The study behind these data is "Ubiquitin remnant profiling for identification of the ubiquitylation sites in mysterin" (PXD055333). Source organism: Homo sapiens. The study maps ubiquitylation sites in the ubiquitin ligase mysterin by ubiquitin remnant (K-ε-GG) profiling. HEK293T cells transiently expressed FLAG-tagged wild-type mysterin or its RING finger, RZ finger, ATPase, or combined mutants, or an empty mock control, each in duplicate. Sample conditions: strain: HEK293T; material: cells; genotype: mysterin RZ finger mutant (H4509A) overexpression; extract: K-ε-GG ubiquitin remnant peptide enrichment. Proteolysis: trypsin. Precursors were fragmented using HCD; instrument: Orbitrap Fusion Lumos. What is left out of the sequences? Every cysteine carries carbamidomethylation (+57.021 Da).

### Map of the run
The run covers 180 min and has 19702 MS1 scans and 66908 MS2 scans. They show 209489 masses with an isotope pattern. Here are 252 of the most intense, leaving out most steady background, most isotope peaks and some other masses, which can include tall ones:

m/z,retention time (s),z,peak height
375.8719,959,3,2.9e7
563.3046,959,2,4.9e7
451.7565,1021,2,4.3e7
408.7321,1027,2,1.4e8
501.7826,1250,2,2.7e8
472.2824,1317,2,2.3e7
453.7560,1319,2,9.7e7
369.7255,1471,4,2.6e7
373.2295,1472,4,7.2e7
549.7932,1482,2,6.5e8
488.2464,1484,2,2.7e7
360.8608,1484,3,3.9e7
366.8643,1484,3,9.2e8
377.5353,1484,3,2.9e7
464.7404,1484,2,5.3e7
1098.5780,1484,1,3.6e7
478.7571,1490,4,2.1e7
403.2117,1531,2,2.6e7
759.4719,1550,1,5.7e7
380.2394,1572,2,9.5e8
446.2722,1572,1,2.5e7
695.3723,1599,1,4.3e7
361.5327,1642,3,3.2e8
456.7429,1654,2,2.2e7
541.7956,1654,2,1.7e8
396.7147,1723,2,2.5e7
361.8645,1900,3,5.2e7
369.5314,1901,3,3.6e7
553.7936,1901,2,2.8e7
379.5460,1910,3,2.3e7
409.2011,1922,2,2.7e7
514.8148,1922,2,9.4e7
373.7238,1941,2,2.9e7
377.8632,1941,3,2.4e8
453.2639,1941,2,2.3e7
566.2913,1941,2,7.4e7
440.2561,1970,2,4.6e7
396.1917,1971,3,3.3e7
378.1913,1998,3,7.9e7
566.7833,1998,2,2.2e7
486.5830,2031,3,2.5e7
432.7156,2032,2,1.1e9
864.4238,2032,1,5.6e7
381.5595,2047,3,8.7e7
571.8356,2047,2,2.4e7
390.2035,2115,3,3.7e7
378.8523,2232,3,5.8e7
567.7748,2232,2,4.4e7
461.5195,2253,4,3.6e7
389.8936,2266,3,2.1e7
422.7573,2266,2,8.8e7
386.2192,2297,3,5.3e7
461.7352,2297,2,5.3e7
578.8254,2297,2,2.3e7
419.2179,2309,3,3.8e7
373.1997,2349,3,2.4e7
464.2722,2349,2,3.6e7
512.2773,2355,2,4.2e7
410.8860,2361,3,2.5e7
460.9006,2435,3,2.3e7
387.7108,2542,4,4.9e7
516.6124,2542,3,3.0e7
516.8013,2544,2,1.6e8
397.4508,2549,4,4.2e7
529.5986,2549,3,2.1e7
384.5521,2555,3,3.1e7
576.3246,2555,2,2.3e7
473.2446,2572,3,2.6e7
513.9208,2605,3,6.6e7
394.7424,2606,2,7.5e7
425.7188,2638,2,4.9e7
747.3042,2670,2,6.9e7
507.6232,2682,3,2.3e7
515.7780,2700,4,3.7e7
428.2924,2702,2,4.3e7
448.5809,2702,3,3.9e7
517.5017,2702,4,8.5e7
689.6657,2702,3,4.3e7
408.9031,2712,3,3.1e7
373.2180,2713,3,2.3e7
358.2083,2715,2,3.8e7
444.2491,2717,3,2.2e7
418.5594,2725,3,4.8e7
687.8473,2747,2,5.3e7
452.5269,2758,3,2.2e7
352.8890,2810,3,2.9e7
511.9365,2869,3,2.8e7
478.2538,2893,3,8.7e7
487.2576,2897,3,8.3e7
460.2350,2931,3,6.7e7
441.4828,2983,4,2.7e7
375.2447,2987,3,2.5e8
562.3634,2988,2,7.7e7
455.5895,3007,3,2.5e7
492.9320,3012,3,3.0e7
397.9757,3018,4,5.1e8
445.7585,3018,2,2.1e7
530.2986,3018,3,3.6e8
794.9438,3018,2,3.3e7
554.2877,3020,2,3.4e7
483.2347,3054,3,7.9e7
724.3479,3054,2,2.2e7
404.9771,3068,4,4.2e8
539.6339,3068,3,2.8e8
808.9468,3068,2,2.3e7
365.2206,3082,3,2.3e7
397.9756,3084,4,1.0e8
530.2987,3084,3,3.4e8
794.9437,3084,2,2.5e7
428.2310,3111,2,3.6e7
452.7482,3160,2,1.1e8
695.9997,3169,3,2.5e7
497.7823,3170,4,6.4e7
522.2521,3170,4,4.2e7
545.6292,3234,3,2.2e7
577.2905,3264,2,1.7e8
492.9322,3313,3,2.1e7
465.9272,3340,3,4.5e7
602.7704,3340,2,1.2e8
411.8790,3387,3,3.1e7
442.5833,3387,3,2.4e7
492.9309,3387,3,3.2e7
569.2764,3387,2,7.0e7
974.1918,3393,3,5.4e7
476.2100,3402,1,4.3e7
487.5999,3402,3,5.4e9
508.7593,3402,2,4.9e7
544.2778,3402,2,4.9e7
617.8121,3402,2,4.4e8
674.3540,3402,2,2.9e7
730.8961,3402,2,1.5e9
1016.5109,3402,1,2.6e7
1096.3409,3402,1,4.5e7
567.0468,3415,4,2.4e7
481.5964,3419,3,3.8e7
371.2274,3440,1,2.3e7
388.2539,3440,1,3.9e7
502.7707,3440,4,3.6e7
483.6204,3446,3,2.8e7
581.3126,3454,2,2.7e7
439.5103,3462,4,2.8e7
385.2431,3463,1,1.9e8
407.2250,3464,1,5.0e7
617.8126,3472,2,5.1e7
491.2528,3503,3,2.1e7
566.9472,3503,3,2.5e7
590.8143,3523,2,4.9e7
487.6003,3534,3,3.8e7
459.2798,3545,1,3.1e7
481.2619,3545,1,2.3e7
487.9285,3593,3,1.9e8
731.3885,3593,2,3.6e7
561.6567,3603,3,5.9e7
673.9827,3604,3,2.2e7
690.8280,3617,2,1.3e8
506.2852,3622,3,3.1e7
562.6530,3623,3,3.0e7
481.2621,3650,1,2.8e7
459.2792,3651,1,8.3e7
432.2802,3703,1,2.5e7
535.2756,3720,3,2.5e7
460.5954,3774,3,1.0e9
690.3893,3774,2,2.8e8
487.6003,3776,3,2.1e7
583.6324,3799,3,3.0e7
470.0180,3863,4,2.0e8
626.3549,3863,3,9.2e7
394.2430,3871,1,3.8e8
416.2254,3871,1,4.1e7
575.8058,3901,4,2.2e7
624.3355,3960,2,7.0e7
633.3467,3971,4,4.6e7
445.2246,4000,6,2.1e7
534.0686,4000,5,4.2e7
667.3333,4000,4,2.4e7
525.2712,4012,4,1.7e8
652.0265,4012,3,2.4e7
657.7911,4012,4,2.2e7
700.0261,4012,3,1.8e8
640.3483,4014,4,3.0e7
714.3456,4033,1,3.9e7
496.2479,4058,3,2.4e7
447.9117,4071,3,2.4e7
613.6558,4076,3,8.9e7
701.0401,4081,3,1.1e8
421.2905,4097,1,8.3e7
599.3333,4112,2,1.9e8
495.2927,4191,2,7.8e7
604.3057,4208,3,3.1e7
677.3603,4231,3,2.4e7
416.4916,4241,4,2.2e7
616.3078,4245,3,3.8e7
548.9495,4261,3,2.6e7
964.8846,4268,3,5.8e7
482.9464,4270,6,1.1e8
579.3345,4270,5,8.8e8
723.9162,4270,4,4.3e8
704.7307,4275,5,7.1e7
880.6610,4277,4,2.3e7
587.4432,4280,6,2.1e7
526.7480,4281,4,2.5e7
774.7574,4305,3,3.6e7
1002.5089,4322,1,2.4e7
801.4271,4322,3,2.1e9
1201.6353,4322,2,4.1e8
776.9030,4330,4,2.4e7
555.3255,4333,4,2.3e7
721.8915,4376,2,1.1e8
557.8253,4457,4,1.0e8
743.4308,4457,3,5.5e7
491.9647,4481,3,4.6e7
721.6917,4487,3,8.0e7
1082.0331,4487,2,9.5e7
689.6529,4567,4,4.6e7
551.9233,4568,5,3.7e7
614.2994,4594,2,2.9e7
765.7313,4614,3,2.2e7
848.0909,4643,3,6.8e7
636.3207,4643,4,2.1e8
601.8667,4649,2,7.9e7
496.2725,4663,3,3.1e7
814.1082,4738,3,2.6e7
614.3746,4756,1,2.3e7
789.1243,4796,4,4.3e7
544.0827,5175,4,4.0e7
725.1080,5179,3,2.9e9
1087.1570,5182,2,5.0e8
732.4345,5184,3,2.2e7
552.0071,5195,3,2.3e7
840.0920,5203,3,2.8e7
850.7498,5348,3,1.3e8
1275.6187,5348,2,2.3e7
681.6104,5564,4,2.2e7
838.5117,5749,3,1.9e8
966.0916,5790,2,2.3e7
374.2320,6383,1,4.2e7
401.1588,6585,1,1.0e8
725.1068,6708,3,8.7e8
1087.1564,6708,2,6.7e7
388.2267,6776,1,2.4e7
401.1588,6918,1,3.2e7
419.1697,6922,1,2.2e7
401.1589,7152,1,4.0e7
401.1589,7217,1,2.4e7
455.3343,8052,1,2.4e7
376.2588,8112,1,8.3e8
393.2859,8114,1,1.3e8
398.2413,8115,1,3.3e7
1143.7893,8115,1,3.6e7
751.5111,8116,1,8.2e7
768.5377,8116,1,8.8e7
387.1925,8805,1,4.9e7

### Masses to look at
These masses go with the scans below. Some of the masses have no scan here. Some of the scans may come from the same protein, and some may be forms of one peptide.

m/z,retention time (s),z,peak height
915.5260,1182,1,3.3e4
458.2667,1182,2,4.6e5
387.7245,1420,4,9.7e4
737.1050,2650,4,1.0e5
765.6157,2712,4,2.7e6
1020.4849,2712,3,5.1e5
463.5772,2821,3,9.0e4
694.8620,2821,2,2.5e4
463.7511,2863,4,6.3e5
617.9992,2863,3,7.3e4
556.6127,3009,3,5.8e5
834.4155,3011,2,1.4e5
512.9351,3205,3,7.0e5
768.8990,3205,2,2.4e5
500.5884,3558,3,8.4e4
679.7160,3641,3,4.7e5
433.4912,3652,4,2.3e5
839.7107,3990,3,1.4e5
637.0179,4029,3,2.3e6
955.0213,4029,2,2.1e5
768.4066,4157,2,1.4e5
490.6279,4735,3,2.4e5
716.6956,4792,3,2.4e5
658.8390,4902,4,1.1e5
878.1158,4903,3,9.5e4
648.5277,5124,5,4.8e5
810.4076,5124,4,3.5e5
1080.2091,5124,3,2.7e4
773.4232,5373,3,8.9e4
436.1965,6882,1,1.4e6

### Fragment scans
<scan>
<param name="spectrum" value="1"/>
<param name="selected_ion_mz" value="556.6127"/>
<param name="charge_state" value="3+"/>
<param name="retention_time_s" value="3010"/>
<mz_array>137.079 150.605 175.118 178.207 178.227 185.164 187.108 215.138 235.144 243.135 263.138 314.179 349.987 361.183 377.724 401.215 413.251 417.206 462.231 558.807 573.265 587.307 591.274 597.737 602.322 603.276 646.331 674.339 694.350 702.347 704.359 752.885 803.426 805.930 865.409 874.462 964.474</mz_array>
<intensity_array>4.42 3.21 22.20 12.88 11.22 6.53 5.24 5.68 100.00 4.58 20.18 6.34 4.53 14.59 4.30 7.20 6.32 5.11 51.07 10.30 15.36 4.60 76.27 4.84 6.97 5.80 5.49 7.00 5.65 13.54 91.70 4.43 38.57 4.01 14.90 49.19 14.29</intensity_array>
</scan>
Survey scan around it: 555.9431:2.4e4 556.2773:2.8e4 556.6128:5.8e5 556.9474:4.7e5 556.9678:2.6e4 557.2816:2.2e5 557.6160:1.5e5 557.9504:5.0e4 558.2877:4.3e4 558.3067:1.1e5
Labelled peaks: 175.12 y1+ +R, 361.18 y3+ +AD, 462.23 y4+ +T, 591.27 y5+ +E, 704.36 y6+ +I, 803.43 y7+ +V, 874.46 y8+ +A, 558.81 y9++ +K[+114.0429], 602.32 y10++ +S, 752.89 y13++ +VDS, 263.14 b2+ +YV, 865.41 b7+, 964.47 b8+ +V, 573.27 y5-H2O+, 694.35 y12-H2O++, 235.14 a2+, 215.14 int IE-CO, 243.14 int IE, 401.22 int SK[+114.0429]A, 413.25 int K[+114.0429]AV, 417.21 int SSK[+114.0429]
Interpretation: YVDSSK[+114.0429]AVIETADR
Posterior probability: 0.99
Competing matches: none found
Source protein: Peptidyl-prolyl cis-trans isomerase D (PPID, Q08752)

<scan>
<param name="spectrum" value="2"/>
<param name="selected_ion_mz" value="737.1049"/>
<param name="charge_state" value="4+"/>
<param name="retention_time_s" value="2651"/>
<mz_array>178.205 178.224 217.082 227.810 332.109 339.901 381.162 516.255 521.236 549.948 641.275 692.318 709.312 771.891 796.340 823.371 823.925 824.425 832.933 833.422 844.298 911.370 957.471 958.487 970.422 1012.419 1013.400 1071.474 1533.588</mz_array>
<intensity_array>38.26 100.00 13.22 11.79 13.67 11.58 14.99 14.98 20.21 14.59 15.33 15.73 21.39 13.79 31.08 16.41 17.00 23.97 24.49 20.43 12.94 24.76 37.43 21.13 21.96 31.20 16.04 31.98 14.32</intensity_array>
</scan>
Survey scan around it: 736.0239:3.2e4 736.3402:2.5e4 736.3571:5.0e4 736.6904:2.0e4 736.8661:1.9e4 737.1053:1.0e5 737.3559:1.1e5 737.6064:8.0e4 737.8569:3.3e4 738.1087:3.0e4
Labelled peaks: 521.24 y5+, 709.31 y7+ +TS, 796.34 y8+ +S, 911.37 y9+ +D, 1012.42 y10+ +T, 641.28 y13++ +PTA, 832.93 b16++, 823.93 b16-H2O++, 824.43 b16-NH3++, 958.49 b19-H2O++
Interpretation: QEKPAEKPAETPVATSPTATDSTSGDSSR
Posterior probability: 0.60
Competing matches: none found
Source protein: UV excision repair protein RAD23 homolog B (RAD23B, P54727), if the peptide is right

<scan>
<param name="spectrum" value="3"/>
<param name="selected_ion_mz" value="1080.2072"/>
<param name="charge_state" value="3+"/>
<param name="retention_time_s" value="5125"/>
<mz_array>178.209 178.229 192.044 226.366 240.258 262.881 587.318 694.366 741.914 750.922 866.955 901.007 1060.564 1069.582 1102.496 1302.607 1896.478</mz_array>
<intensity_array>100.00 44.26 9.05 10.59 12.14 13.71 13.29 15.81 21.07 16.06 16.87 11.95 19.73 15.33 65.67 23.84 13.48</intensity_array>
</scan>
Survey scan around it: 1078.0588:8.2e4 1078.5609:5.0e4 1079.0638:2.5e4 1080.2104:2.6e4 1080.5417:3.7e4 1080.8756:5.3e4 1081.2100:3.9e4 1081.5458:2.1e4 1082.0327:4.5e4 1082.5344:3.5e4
Labelled peaks: 1102.50 y9+, 1302.61 y11+ +SL, 587.32 b11++, 694.37 b13++ +IT, 750.92 b14++ +I, 741.91 b14-H2O++, 866.96 b16-H2O++, 1060.56 b19-NH3++
Interpretation: NIGSNRPLSPHITIYSWSLPMAMSICHR
Posterior probability: 0.60
Competing matches: none found
Source protein: Succinate dehydrogenase cytochrome b560 subunit, mitochondrial (SDHC, Q99643), if the peptide is right

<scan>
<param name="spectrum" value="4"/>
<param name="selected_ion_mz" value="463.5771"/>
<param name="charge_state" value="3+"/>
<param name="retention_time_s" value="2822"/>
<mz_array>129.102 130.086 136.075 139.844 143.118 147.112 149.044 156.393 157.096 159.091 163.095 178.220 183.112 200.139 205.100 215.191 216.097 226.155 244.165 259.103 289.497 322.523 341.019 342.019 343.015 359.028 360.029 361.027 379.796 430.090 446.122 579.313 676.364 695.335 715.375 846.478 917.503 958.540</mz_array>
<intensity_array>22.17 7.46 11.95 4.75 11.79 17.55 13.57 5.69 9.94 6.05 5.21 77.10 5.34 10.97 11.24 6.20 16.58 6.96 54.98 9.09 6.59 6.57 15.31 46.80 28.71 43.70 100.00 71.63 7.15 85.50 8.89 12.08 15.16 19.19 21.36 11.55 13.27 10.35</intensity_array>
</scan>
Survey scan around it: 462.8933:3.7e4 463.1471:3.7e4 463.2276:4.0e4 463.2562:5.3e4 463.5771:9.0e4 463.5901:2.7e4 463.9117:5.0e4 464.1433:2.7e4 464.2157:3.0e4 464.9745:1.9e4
Labelled peaks: 147.11 y1+ +K, 244.17 y2+ +P, 958.54 y7+, 216.10 b2+ +TN, 129.10 y1-H2O+, 130.09 y1-NH3+, 226.16 y2-H2O+
Interpretation: TNSQPFK[+114.0429]LDPK
Posterior probability: 0.90
Competing matches: none found
Source protein: E3 ubiquitin-protein ligase Midline-1 (MID1, O15344) (or a close relative)

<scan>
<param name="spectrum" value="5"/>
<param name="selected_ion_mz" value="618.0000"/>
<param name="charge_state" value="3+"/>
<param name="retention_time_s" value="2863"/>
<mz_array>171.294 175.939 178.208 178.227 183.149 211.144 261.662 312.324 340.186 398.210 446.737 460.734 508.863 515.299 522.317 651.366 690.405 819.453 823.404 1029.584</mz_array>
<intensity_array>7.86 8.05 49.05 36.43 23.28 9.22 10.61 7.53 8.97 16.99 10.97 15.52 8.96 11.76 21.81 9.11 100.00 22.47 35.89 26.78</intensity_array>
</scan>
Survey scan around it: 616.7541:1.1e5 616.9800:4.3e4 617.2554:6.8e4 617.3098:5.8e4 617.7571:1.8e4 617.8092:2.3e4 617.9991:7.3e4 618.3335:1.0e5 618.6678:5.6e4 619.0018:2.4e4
Labelled peaks: 522.32 y4+, 261.66 y4++, 690.41 y6+ +PA, 819.45 y7+ +E, 1029.58 y9+ +PI, 515.30 y9++, 823.40 b6+, 460.73 b7++ +P, 183.15 int IP-CO, 211.14 int IP, 340.19 int EIP
Interpretation: HNSK[+114.0429]EIPIEPAPHLR
Posterior probability: 0.90
Competing matches: none found
Source protein: E3 ubiquitin-protein ligase Midline-1 (MID1, O15344)

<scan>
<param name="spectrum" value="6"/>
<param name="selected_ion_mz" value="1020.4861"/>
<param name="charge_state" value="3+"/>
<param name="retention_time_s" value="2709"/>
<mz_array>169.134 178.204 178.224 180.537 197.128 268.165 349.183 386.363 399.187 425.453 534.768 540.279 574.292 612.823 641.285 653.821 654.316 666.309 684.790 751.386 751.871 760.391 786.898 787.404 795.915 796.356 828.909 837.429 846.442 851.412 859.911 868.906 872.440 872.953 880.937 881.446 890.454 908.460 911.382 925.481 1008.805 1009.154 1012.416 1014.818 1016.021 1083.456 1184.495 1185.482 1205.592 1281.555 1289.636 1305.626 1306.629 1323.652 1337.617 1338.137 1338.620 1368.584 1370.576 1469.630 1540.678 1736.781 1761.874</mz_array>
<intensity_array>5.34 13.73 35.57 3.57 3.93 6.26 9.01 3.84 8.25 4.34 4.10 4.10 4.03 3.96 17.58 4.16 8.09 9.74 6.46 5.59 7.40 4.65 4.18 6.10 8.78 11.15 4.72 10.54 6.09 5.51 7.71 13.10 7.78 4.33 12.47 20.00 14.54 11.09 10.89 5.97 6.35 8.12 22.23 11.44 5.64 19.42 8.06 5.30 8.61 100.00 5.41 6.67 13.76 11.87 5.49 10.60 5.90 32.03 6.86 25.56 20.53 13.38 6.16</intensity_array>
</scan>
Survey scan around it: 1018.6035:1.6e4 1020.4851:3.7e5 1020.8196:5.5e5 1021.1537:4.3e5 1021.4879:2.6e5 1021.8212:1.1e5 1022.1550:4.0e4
Labelled peaks: 349.18 y3+ +SSR, 796.36 y8+, 911.38 y9+ +D, 1012.42 y10+ +T, 1083.46 y11+ +A, 1184.50 y12+ +T, 1281.56 y13+ +P, 641.29 y13++, 1368.58 y14+ +S, 684.79 y14++, 1469.63 y15+ +T, 1540.68 y16+ +A, 1736.78 y18+ +PV, 868.91 y18++, 1337.62 y26++, 925.48 b7+, 1323.65 b11+, 760.39 b13++ +PV, 795.92 b14++ +A, 846.44 b15++ +T, 859.91 y18-H2O++, 666.31 b6-NH3+, 908.46 b7-NH3+, 1205.59 b10-NH3+, 1305.63 b11-H2O+, 1306.63 b11-NH3+, 653.82 b11-NH3++, 751.39 b13-H2O++, 751.87 b13-NH3++, 786.90 b14-H2O++, 787.40 b14-NH3++, 837.43 b15-H2O++, 1761.87 b16-NH3+, 880.94 b16-H2O++, 881.45 b16-NH3++, 1016.02 b19-NH3++, 1289.64 b25-H2O++, 1014.82 p-NH3+++, 169.13 int PV-CO, 197.13 int PV, 268.17 int PVA, 399.19 int PAET, 540.28 int PAEK[+114.0429]
Interpretation: QEKPAEK[+114.0429]PAETPVATSPTATDSTSGDSSR
Posterior probability: 0.90
Competing matches: none found
Source protein: UV excision repair protein RAD23 homolog B (RAD23B, P54727)

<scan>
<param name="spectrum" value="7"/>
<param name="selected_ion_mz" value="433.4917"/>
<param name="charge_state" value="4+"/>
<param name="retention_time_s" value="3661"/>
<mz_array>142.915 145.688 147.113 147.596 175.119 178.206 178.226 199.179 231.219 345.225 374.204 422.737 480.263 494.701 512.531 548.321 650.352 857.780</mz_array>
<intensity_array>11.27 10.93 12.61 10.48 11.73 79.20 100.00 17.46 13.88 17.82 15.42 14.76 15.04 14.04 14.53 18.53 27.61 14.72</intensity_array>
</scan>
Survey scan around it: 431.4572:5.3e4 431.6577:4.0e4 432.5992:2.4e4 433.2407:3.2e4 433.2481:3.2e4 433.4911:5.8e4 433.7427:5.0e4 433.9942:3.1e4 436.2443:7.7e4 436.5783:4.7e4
Labelled peaks: no assignments
Interpretation: no reliable match

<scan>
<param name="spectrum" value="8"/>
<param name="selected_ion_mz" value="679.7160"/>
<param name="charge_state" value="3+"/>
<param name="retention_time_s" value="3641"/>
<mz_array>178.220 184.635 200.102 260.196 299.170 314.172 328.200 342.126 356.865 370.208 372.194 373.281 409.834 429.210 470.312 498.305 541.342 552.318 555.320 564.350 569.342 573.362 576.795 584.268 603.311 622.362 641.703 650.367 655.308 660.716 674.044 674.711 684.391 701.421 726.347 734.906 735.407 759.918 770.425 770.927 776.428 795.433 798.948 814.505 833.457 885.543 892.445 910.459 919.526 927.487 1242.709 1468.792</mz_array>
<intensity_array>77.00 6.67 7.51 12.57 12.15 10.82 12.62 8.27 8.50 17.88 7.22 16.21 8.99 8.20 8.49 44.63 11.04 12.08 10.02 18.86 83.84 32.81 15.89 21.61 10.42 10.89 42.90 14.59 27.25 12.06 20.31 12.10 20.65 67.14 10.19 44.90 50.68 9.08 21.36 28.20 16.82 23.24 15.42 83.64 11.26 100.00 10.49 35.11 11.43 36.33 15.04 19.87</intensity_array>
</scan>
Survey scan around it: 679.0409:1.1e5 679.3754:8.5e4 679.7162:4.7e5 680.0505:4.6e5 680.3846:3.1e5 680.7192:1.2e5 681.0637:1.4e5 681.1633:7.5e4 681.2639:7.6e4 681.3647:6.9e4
Labelled peaks: 260.20 y2+ +LK, 373.28 y3+ +L, 573.36 y5+ +AE, 701.42 y6+ +Q, 814.51 y7+ +I, 885.54 y8+ +A, 564.35 y9++ +K[+114.0429], 1242.71 y10+ +D, 1468.79 y12+ +PE, 734.91 y12++, 770.43 y13++ +A, 328.20 b3+ +KAQ, 498.31 b5+ +GI, 569.34 b6+ +A, 795.43 b8+ +PE, 910.46 b9+ +D, 684.39 y6-NH3+, 552.32 b6-NH3+, 470.31 a5+, 674.04 p-NH3+++, 200.10 int AQ, 299.17 int QGI, 314.17 int AEL, 370.21 int AQGI, 429.21 int DK[+114.0429]A, 584.27 int PEDK[+114.0429], 655.31 int PEDK[+114.0429]A, 735.41 y12++ isotope, 770.93 y13++ isotope
Interpretation: KAQGIAPEDK[+114.0429]AIQAELLK
Posterior probability: 0.99
Competing matches: none found
Source protein: Peptidyl-prolyl cis-trans isomerase D (PPID, Q08752)

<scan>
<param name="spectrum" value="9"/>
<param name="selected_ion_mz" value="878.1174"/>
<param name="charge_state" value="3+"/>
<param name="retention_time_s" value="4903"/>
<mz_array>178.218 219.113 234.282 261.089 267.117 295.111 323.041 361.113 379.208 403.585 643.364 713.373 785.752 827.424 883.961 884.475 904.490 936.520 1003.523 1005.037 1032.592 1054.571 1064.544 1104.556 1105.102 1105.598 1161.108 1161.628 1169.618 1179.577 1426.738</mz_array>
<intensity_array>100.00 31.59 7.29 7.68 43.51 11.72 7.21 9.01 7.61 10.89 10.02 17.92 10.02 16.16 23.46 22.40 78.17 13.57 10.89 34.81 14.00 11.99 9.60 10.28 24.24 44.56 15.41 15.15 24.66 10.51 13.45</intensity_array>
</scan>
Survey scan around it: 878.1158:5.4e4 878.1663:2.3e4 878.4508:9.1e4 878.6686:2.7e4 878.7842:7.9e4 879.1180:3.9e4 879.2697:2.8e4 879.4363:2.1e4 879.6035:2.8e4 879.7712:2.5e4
Labelled peaks: 904.49 y7+, 1032.59 y8+ +K, 1161.63 y9+ +E, 713.37 y11++ +YT, 827.42 y13++ +LD, 883.96 y14++ +L, 1005.04 y15++ +K[+114.0429], 1054.57 y16++ +V, 1105.10 y17++ +T, 1169.62 y18++ +E, 295.11 b2+ +YM, 1161.11 y18-NH3++, 267.12 a2+, 261.09 int ME, 1105.60 y17++ isotope
Interpretation: YMETVK[+114.0429]LLDYTEKPLYENLR
Posterior probability: 0.99
Competing matches: none found
Source protein: Serine/threonine-protein kinase VRK1 (VRK1, Q99986)

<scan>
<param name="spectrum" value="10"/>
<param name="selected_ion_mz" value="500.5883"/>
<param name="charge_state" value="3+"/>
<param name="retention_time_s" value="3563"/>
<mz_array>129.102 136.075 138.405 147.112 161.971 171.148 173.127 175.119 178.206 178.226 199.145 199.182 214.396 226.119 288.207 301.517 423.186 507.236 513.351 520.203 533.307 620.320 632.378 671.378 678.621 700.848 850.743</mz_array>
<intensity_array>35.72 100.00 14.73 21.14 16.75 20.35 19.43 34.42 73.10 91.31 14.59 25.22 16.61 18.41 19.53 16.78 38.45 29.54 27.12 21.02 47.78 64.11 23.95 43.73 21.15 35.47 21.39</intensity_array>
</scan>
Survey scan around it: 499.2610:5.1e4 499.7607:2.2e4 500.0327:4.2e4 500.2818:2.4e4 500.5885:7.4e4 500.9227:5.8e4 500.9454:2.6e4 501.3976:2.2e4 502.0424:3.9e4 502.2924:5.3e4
Labelled peaks: no assignments
Interpretation: no reliable match

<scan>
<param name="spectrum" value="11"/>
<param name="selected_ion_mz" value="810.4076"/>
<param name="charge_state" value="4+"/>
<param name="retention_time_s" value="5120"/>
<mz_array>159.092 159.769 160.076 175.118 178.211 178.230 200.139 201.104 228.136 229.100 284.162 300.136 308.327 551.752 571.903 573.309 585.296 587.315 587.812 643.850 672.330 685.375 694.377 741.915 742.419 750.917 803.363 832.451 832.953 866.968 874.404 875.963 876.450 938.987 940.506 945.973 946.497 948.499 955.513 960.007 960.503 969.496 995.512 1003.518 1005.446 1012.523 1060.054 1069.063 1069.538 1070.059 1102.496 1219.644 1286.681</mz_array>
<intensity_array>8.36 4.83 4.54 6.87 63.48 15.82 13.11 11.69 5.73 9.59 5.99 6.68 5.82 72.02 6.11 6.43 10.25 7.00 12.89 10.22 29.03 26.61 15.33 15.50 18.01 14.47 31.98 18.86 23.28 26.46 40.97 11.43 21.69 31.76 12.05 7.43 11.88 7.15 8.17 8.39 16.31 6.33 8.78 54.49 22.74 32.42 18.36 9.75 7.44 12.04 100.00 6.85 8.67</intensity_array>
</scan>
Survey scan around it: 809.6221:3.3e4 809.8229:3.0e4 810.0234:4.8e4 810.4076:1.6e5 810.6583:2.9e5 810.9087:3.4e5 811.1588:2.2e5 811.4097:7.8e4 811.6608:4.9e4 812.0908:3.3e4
Labelled peaks: 175.12 y1+ +R, 585.30 y4+ +ICH, 672.33 y5+ +S, 803.36 y6+ +M, 874.40 y7+ +A, 1005.45 y8+ +M, 1102.50 y9+ +P, 551.75 y9++, 228.14 b2+ +NI, 587.32 b11++, 1286.68 b12+ +I, 643.85 b12++, 694.38 b13++ +T, 750.92 b14++ +I, 832.45 b15++ +Y, 875.96 b16++ +S, 1012.52 b18++ +WS, 1069.06 b19++ +L, 685.38 b13-H2O++, 741.92 b14-H2O++, 742.42 b14-NH3++, 866.97 b16-H2O++, 960.01 b17-H2O++, 960.50 b17-NH3++, 1003.52 b18-H2O++, 1060.05 b19-H2O++, 200.14 a2+, 201.10 int PM-CO, 229.10 int PM, 300.14 int PMA, 159.09 imm. W, 832.95 b15++ isotope
Interpretation: NIGSNRPLSPHITIYSWSLPMAMSICHR
Posterior probability: 0.99
Competing matches: none found
Source protein: Succinate dehydrogenase cytochrome b560 subunit, mitochondrial (SDHC, Q99643)

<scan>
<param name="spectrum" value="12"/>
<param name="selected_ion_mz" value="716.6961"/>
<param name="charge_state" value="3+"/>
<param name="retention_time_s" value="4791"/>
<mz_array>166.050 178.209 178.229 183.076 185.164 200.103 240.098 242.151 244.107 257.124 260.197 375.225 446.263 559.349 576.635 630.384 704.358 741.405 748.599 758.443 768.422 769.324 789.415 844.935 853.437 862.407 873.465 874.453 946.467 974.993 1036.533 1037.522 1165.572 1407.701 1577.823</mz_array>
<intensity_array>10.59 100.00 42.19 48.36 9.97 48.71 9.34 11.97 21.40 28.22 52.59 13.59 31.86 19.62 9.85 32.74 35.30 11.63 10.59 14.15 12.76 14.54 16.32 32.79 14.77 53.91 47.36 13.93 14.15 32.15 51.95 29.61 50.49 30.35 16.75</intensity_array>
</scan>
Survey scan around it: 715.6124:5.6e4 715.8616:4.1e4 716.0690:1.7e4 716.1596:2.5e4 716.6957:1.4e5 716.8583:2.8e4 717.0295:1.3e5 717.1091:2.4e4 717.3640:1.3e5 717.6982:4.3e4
Labelled peaks: 260.20 y2+ +LK, 375.23 y3+ +D, 446.26 y4+ +A, 559.35 y5+ +L, 630.38 y6+ +A, 758.44 y7+ +Q, 873.47 y8+ +D, 1036.53 y9+ +Y, 1165.57 y10+ +E, 1407.70 y11+ +K[+114.0429], 704.36 y11++, 1577.82 y13+ +GL, 789.42 y13++, 853.44 y14++ +Q, 946.47 y15++ +W, 974.99 y16++ +G, 200.10 b2+ +AQ, 257.12 b3+ +G, 741.41 y7-NH3+, 844.94 y14-NH3++, 183.08 b2-NH3+, 240.10 b3-NH3+, 244.11 int GW
Interpretation: AQGWQGLK[+114.0429]EYDQALADLK
Posterior probability: 0.99
Competing matches: none found
Source protein: Peptidyl-prolyl cis-trans isomerase D (PPID, Q08752)

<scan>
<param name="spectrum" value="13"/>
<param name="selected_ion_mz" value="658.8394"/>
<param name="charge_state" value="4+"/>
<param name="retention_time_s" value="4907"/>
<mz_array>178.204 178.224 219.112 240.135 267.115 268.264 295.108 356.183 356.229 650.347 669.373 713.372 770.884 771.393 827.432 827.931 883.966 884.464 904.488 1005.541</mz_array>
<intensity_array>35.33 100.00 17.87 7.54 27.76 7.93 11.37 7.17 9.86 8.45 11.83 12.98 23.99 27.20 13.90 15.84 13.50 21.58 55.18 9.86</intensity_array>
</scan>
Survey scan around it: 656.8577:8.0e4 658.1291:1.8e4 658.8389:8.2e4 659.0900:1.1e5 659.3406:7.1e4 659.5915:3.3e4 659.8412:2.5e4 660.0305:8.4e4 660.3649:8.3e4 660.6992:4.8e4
Same neutral mass as scan 9, at another charge and at about the same time. The peaks in common include that scan's b2+, y7+, y11++, y13++ and y14++.
Labelled peaks: 904.49 y7+, 713.37 y11++, 770.88 y12++ +D, 827.43 y13++ +L, 883.97 y14++ +L, 295.11 b2+ +YM, 267.12 a2+, 827.93 y13++ isotope, 884.46 y14++ isotope
Interpretation: YMETVK[+114.0429]LLDYTEKPLYENLR
Posterior probability: 0.90
Competing matches: none found
Source protein: Serine/threonine-protein kinase VRK1 (VRK1, Q99986)

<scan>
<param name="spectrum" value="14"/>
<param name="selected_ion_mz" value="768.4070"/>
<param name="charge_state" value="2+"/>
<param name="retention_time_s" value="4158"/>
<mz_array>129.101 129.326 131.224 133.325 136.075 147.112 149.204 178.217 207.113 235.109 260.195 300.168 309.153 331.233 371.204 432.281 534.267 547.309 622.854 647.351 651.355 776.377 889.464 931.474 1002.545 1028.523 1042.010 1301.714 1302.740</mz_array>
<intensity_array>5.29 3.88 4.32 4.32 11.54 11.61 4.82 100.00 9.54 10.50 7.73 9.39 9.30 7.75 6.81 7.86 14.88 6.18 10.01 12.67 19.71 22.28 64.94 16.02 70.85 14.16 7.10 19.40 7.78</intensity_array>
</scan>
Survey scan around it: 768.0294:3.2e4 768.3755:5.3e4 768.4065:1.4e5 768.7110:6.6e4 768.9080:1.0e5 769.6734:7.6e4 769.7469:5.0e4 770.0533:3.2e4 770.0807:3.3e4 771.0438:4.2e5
Labelled peaks: 147.11 y1+ +K, 260.20 y2+ +L, 331.23 y3+ +A, 432.28 y4+ +T, 547.31 y5+ +D, 776.38 y7+ +ND, 889.46 y8+ +L, 1002.55 y9+ +I, 1301.71 y11+ +GK[+114.0429], 651.36 y11++, 235.11 b2+ +YA, 534.27 b4+ +GK[+114.0429], 647.35 b5+ +I, 129.10 y1-H2O+, 207.11 a2+, 300.17 int GK[+114.0429], 371.20 int AGK[+114.0429], 136.08 imm. Y
Interpretation: YAGK[+114.0429]ILNDDTALK
Posterior probability: 0.99
Competing matches: none found
Source protein: UV excision repair protein RAD23 homolog B (RAD23B, P54727)

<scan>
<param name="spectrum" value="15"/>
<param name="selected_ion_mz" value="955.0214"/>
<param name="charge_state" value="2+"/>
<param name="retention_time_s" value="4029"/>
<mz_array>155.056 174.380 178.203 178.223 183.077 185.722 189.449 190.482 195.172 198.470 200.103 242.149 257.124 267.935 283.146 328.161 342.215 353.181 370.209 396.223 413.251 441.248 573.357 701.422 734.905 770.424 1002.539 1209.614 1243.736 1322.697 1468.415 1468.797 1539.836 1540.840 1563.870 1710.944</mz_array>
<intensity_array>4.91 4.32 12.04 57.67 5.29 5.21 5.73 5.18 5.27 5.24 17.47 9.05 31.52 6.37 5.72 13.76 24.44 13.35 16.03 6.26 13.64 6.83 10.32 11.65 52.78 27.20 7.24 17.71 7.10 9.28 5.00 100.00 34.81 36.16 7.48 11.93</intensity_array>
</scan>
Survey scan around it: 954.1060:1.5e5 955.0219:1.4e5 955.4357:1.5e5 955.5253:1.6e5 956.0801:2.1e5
Compared with scan 8, this peptide measures about 128.10 Da lighter. The peaks in common include scan 8's y5+, y6+, y12+, y12++ and y13++. Moved by the same mass: scan 8's b3+ to 200.10 (b2+ here), b5+ to 370.21 (b4+ here), b6+ to 441.25 (b5+ here).
Labelled peaks: 573.36 y5+, 701.42 y6+ +Q, 1468.80 y12+, 734.91 y12++, 1539.84 y13+ +A, 770.42 y13++, 200.10 b2+ +AQ, 257.12 b3+ +G, 370.21 b4+ +I, 441.25 b5+ +A, 183.08 b2-NH3+, 353.18 b4-NH3+, 342.22 a4+, 413.25 a5+, 242.15 int IQ, 1540.84 y13+ isotope
Interpretation: AQGIAPEDK[+114.0429]AIQAELLK
Posterior probability: 0.85
Competing matches: none found
Source protein: Peptidyl-prolyl cis-trans isomerase D (PPID, Q08752)

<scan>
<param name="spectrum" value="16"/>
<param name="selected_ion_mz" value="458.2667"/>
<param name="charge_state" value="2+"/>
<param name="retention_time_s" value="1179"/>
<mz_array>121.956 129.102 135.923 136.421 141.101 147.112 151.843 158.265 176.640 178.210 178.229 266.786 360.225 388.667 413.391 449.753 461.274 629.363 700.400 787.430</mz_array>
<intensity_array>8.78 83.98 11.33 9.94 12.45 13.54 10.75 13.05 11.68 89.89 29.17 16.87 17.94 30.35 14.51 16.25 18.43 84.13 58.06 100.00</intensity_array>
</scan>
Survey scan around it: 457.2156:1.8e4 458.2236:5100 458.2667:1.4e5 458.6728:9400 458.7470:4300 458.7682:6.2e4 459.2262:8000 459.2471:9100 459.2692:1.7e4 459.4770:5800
Labelled peaks: 147.11 y1+ +K, 360.23 y4+ +GGV, 461.27 y5+ +T, 629.36 y7+ +PA, 700.40 y8+ +A, 787.43 y9+ +S, 129.10 y1-H2O+, 449.75 p-NH3++
Interpretation: KSAPATGGVK
Posterior probability: 0.99
Competing matches: none found
Source protein: Histone H3.2 (H3C15, Q71DI3) (or a close relative)

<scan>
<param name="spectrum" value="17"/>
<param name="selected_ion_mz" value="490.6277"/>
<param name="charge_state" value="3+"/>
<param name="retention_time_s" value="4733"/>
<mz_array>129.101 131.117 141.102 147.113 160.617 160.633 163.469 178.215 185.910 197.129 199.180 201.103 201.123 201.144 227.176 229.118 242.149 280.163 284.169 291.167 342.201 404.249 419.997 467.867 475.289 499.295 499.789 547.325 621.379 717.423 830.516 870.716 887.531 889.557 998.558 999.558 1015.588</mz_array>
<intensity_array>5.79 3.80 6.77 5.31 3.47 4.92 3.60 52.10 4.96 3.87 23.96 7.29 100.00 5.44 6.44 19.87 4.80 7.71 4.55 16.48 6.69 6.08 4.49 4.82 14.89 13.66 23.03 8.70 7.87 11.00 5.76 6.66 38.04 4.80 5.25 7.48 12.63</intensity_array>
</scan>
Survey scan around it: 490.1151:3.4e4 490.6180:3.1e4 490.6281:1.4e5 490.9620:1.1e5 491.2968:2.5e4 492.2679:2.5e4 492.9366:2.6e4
Labelled peaks: 147.11 y1+ +K, 291.17 y3+ +GS, 404.25 y4+ +I, 475.29 y5+ +A, 717.42 y6+ +K[+114.0429], 830.52 y7+ +L, 887.53 y8+ +G, 1015.59 y9+ +Q, 621.38 y11++ +LL, 229.12 b2+ +DI, 342.20 b3+ +L, 129.10 y1-H2O+, 998.56 y9-NH3+, 499.30 y9-H2O++, 499.79 y9-NH3++, 201.12 a2+, 199.18 int IL-CO, 227.18 int IL, 242.15 int LQ
Interpretation: DILLQGLK[+114.0429]AIGSK
Posterior probability: 0.99
Competing matches: none found
Source protein: Serine/threonine-protein kinase VRK1 (VRK1, Q99986)

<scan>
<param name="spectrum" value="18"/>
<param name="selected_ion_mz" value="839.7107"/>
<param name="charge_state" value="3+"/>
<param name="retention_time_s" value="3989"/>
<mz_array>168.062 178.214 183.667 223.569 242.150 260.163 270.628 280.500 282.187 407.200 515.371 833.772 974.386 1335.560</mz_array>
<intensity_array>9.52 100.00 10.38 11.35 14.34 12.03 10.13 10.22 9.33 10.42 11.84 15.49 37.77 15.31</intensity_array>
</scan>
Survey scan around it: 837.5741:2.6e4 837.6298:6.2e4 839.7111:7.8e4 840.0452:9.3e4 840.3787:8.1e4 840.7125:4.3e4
Labelled peaks: 260.16 y2+ +QI, 407.20 y3+ +M[+15.9949], 974.39 b8+, 1335.56 b11+ +PTY, 242.15 y2-H2O+
Interpretation: MQNHGYENPTYK[+114.0429]YLEQM[+15.9949]QI
Posterior probability: 0.60
Competing matches: none found
Source protein: Amyloid beta precursor like protein 2 (APLP2, Q06481), if the peptide is right

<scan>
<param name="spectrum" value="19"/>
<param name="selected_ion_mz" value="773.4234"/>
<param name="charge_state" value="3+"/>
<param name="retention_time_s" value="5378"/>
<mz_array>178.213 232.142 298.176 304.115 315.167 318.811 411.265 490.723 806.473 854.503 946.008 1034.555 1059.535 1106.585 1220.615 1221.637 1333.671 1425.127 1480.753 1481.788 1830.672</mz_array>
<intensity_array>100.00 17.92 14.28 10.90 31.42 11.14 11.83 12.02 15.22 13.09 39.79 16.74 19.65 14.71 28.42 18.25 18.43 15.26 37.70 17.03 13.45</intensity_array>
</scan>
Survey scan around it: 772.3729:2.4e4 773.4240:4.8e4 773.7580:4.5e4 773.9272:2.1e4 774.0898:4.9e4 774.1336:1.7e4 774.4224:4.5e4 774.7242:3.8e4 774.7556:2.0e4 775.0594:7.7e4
Labelled peaks: 1034.56 y8+, 1220.62 y10+ +DA, 1333.67 y11+ +L, 1480.75 y12+ +F, 946.01 y16++, 315.17 b3+ +ISN, 298.18 int IPS
Interpretation: ISNIPSLIFLDATTGK[+114.0429]VVCR
Posterior probability: 0.90
Competing matches: none found
Source protein: Nucleoredoxin (NXN, Q6DKJ4)

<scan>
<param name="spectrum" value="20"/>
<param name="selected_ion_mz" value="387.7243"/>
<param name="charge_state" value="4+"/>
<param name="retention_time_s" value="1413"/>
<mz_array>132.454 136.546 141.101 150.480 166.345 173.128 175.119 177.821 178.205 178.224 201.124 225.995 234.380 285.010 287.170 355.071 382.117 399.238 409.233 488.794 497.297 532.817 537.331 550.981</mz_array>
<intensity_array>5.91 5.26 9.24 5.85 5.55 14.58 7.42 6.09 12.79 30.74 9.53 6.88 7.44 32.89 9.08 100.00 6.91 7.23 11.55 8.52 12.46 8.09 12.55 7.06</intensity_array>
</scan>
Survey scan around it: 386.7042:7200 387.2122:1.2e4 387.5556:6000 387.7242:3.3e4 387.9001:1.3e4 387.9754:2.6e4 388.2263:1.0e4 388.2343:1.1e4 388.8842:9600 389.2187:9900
Labelled peaks: 175.12 y1+ +R, 409.23 y3+ +PH, 537.33 y4+ +K, 287.17 b3+ +KSA
Interpretation: KSAPATGGVK[+114.0429]KPHR
Posterior probability: 0.55
Competing matches: K[+114.0429]SAPATGGVKKPHR, probability 0.30
Source protein: Histone H3.2 (H3C15, Q71DI3) (or a close relative)

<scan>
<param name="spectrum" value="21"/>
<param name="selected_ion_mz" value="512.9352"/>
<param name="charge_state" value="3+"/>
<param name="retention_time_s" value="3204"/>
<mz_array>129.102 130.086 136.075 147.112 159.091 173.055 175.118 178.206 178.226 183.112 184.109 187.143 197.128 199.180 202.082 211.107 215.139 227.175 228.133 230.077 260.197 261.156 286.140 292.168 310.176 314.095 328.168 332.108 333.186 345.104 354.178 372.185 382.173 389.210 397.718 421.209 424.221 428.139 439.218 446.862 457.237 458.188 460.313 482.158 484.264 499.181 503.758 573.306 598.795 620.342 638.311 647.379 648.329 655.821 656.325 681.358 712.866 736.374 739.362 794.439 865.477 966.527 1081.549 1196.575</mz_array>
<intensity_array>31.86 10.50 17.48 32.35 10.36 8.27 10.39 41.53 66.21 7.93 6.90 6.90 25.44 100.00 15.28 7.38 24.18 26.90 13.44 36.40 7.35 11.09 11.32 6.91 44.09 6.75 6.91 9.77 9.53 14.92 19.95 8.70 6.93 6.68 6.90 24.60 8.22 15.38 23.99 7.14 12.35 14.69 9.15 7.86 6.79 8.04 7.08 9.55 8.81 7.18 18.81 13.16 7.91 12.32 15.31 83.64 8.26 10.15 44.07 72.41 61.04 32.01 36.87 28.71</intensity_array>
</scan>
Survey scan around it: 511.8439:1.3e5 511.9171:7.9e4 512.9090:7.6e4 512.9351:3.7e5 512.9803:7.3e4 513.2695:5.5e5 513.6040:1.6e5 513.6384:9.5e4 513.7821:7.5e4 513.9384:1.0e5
Labelled peaks: 147.11 y1+ +K, 310.18 y2+ +Y, 439.22 y3+ +E, 681.36 y4+ +K[+114.0429], 794.44 y5+ +L, 397.72 y5++, 865.48 y6+ +A, 966.53 y7+ +T, 1081.55 y8+ +D, 1196.58 y9+ +D, 598.80 y9++, 655.82 y10++ +N, 227.18 b2+ +IL, 129.10 y1-H2O+, 130.09 y1-NH3+, 292.17 y2-H2O+, 421.21 y3-H2O+, 211.11 y3-H2O++, 389.21 y5-NH3++, 199.18 a2+, 202.08 int ND-CO, 228.13 int LN, 230.08 int ND, 332.11 int DDT, 345.10 int NDD, 354.18 int K[+114.0429]E-H2O, 372.19 int K[+114.0429]E, 458.19 int LNDD, 136.08 imm. Y, 656.33 y10++ isotope
Interpretation: ILNDDTALK[+114.0429]EYK
Posterior probability: 0.99
Competing matches: none found
Source protein: UV excision repair protein RAD23 homolog B (RAD23B, P54727)

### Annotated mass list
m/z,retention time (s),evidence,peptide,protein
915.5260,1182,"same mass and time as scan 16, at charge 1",KSAPATGGVK,H3C15 (or a close relative)
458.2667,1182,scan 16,KSAPATGGVK,H3C15 (or a close relative)
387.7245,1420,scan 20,KSAPATGGVK[+114.0429]KPHR (site uncertain),H3C15 (or a close relative)
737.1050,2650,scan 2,QEKPAEKPAETPVATSPTATDSTSGDSSR (uncertain),"RAD23B, if the peptide is right"
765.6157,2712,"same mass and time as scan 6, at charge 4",QEKPAEK[+114.0429]PAETPVATSPTATDSTSGDSSR,RAD23B
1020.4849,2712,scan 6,QEKPAEK[+114.0429]PAETPVATSPTATDSTSGDSSR,RAD23B
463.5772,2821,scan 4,TNSQPFK[+114.0429]LDPK,MID1 (or a close relative)
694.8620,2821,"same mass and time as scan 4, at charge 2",TNSQPFK[+114.0429]LDPK,MID1 (or a close relative)
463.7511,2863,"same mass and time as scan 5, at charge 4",HNSK[+114.0429]EIPIEPAPHLR,MID1
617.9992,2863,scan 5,HNSK[+114.0429]EIPIEPAPHLR,MID1
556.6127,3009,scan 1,YVDSSK[+114.0429]AVIETADR,PPID
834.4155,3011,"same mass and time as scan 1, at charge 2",YVDSSK[+114.0429]AVIETADR,PPID
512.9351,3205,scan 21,ILNDDTALK[+114.0429]EYK,RAD23B
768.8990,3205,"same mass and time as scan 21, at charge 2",ILNDDTALK[+114.0429]EYK,RAD23B
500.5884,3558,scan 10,unlabelled,-
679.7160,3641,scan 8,KAQGIAPEDK[+114.0429]AIQAELLK,PPID
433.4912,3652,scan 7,unlabelled,-
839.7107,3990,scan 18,MQNHGYENPTYK[+114.0429]YLEQM[+15.9949]QI (uncertain),"APLP2, if the peptide is right"
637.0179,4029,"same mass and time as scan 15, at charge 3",AQGIAPEDK[+114.0429]AIQAELLK,PPID
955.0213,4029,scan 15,AQGIAPEDK[+114.0429]AIQAELLK,PPID
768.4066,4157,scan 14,YAGK[+114.0429]ILNDDTALK,RAD23B
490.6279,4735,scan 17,DILLQGLK[+114.0429]AIGSK,VRK1
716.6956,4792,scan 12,AQGWQGLK[+114.0429]EYDQALADLK,PPID
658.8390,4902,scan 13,YMETVK[+114.0429]LLDYTEKPLYENLR,VRK1
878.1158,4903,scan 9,YMETVK[+114.0429]LLDYTEKPLYENLR,VRK1
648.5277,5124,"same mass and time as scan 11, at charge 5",NIGSNRPLSPHITIYSWSLPMAMSICHR,SDHC
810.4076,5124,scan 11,NIGSNRPLSPHITIYSWSLPMAMSICHR,SDHC
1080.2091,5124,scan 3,NIGSNRPLSPHITIYSWSLPMAMSICHR (uncertain),"SDHC, if the peptide is right"
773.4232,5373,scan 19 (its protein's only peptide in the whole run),ISNIPSLIFLDATTGK[+114.0429]VVCR,NXN (rests on one peptide)
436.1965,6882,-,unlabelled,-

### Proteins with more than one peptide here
- Scans 1, 8, 12 and 15: 4 peptides of Peptidyl-prolyl cis-trans isomerase D (PPID, Q08752). These scans cover residues 252-265 and 314-349 of its 370 residues.
- Scans 4 and 5: 2 peptides of E3 ubiquitin-protein ligase Midline-1 (MID1, O15344). These scans cover residues 481-491 and 588-602 of its 667 residues. 1 of the peptides could also come from a close relative.
- Scans 6, 14 and 21: 3 peptides of UV excision repair protein RAD23 homolog B (RAD23B, P54727). These scans cover residues 48-63 and 145-173 of its 409 residues. Scan 2 may belong here too.
- Scans 9, 13 and 17: 2 peptides of Serine/threonine-protein kinase VRK1 (VRK1, Q99986). These scans cover residues 302-334 of its 396 residues.
- Scans 16 and 20: 2 peptides of Histone H3.2 (H3C15, Q71DI3). These scans cover residues 28-41 of its 136 residues. Each could also come from a close relative.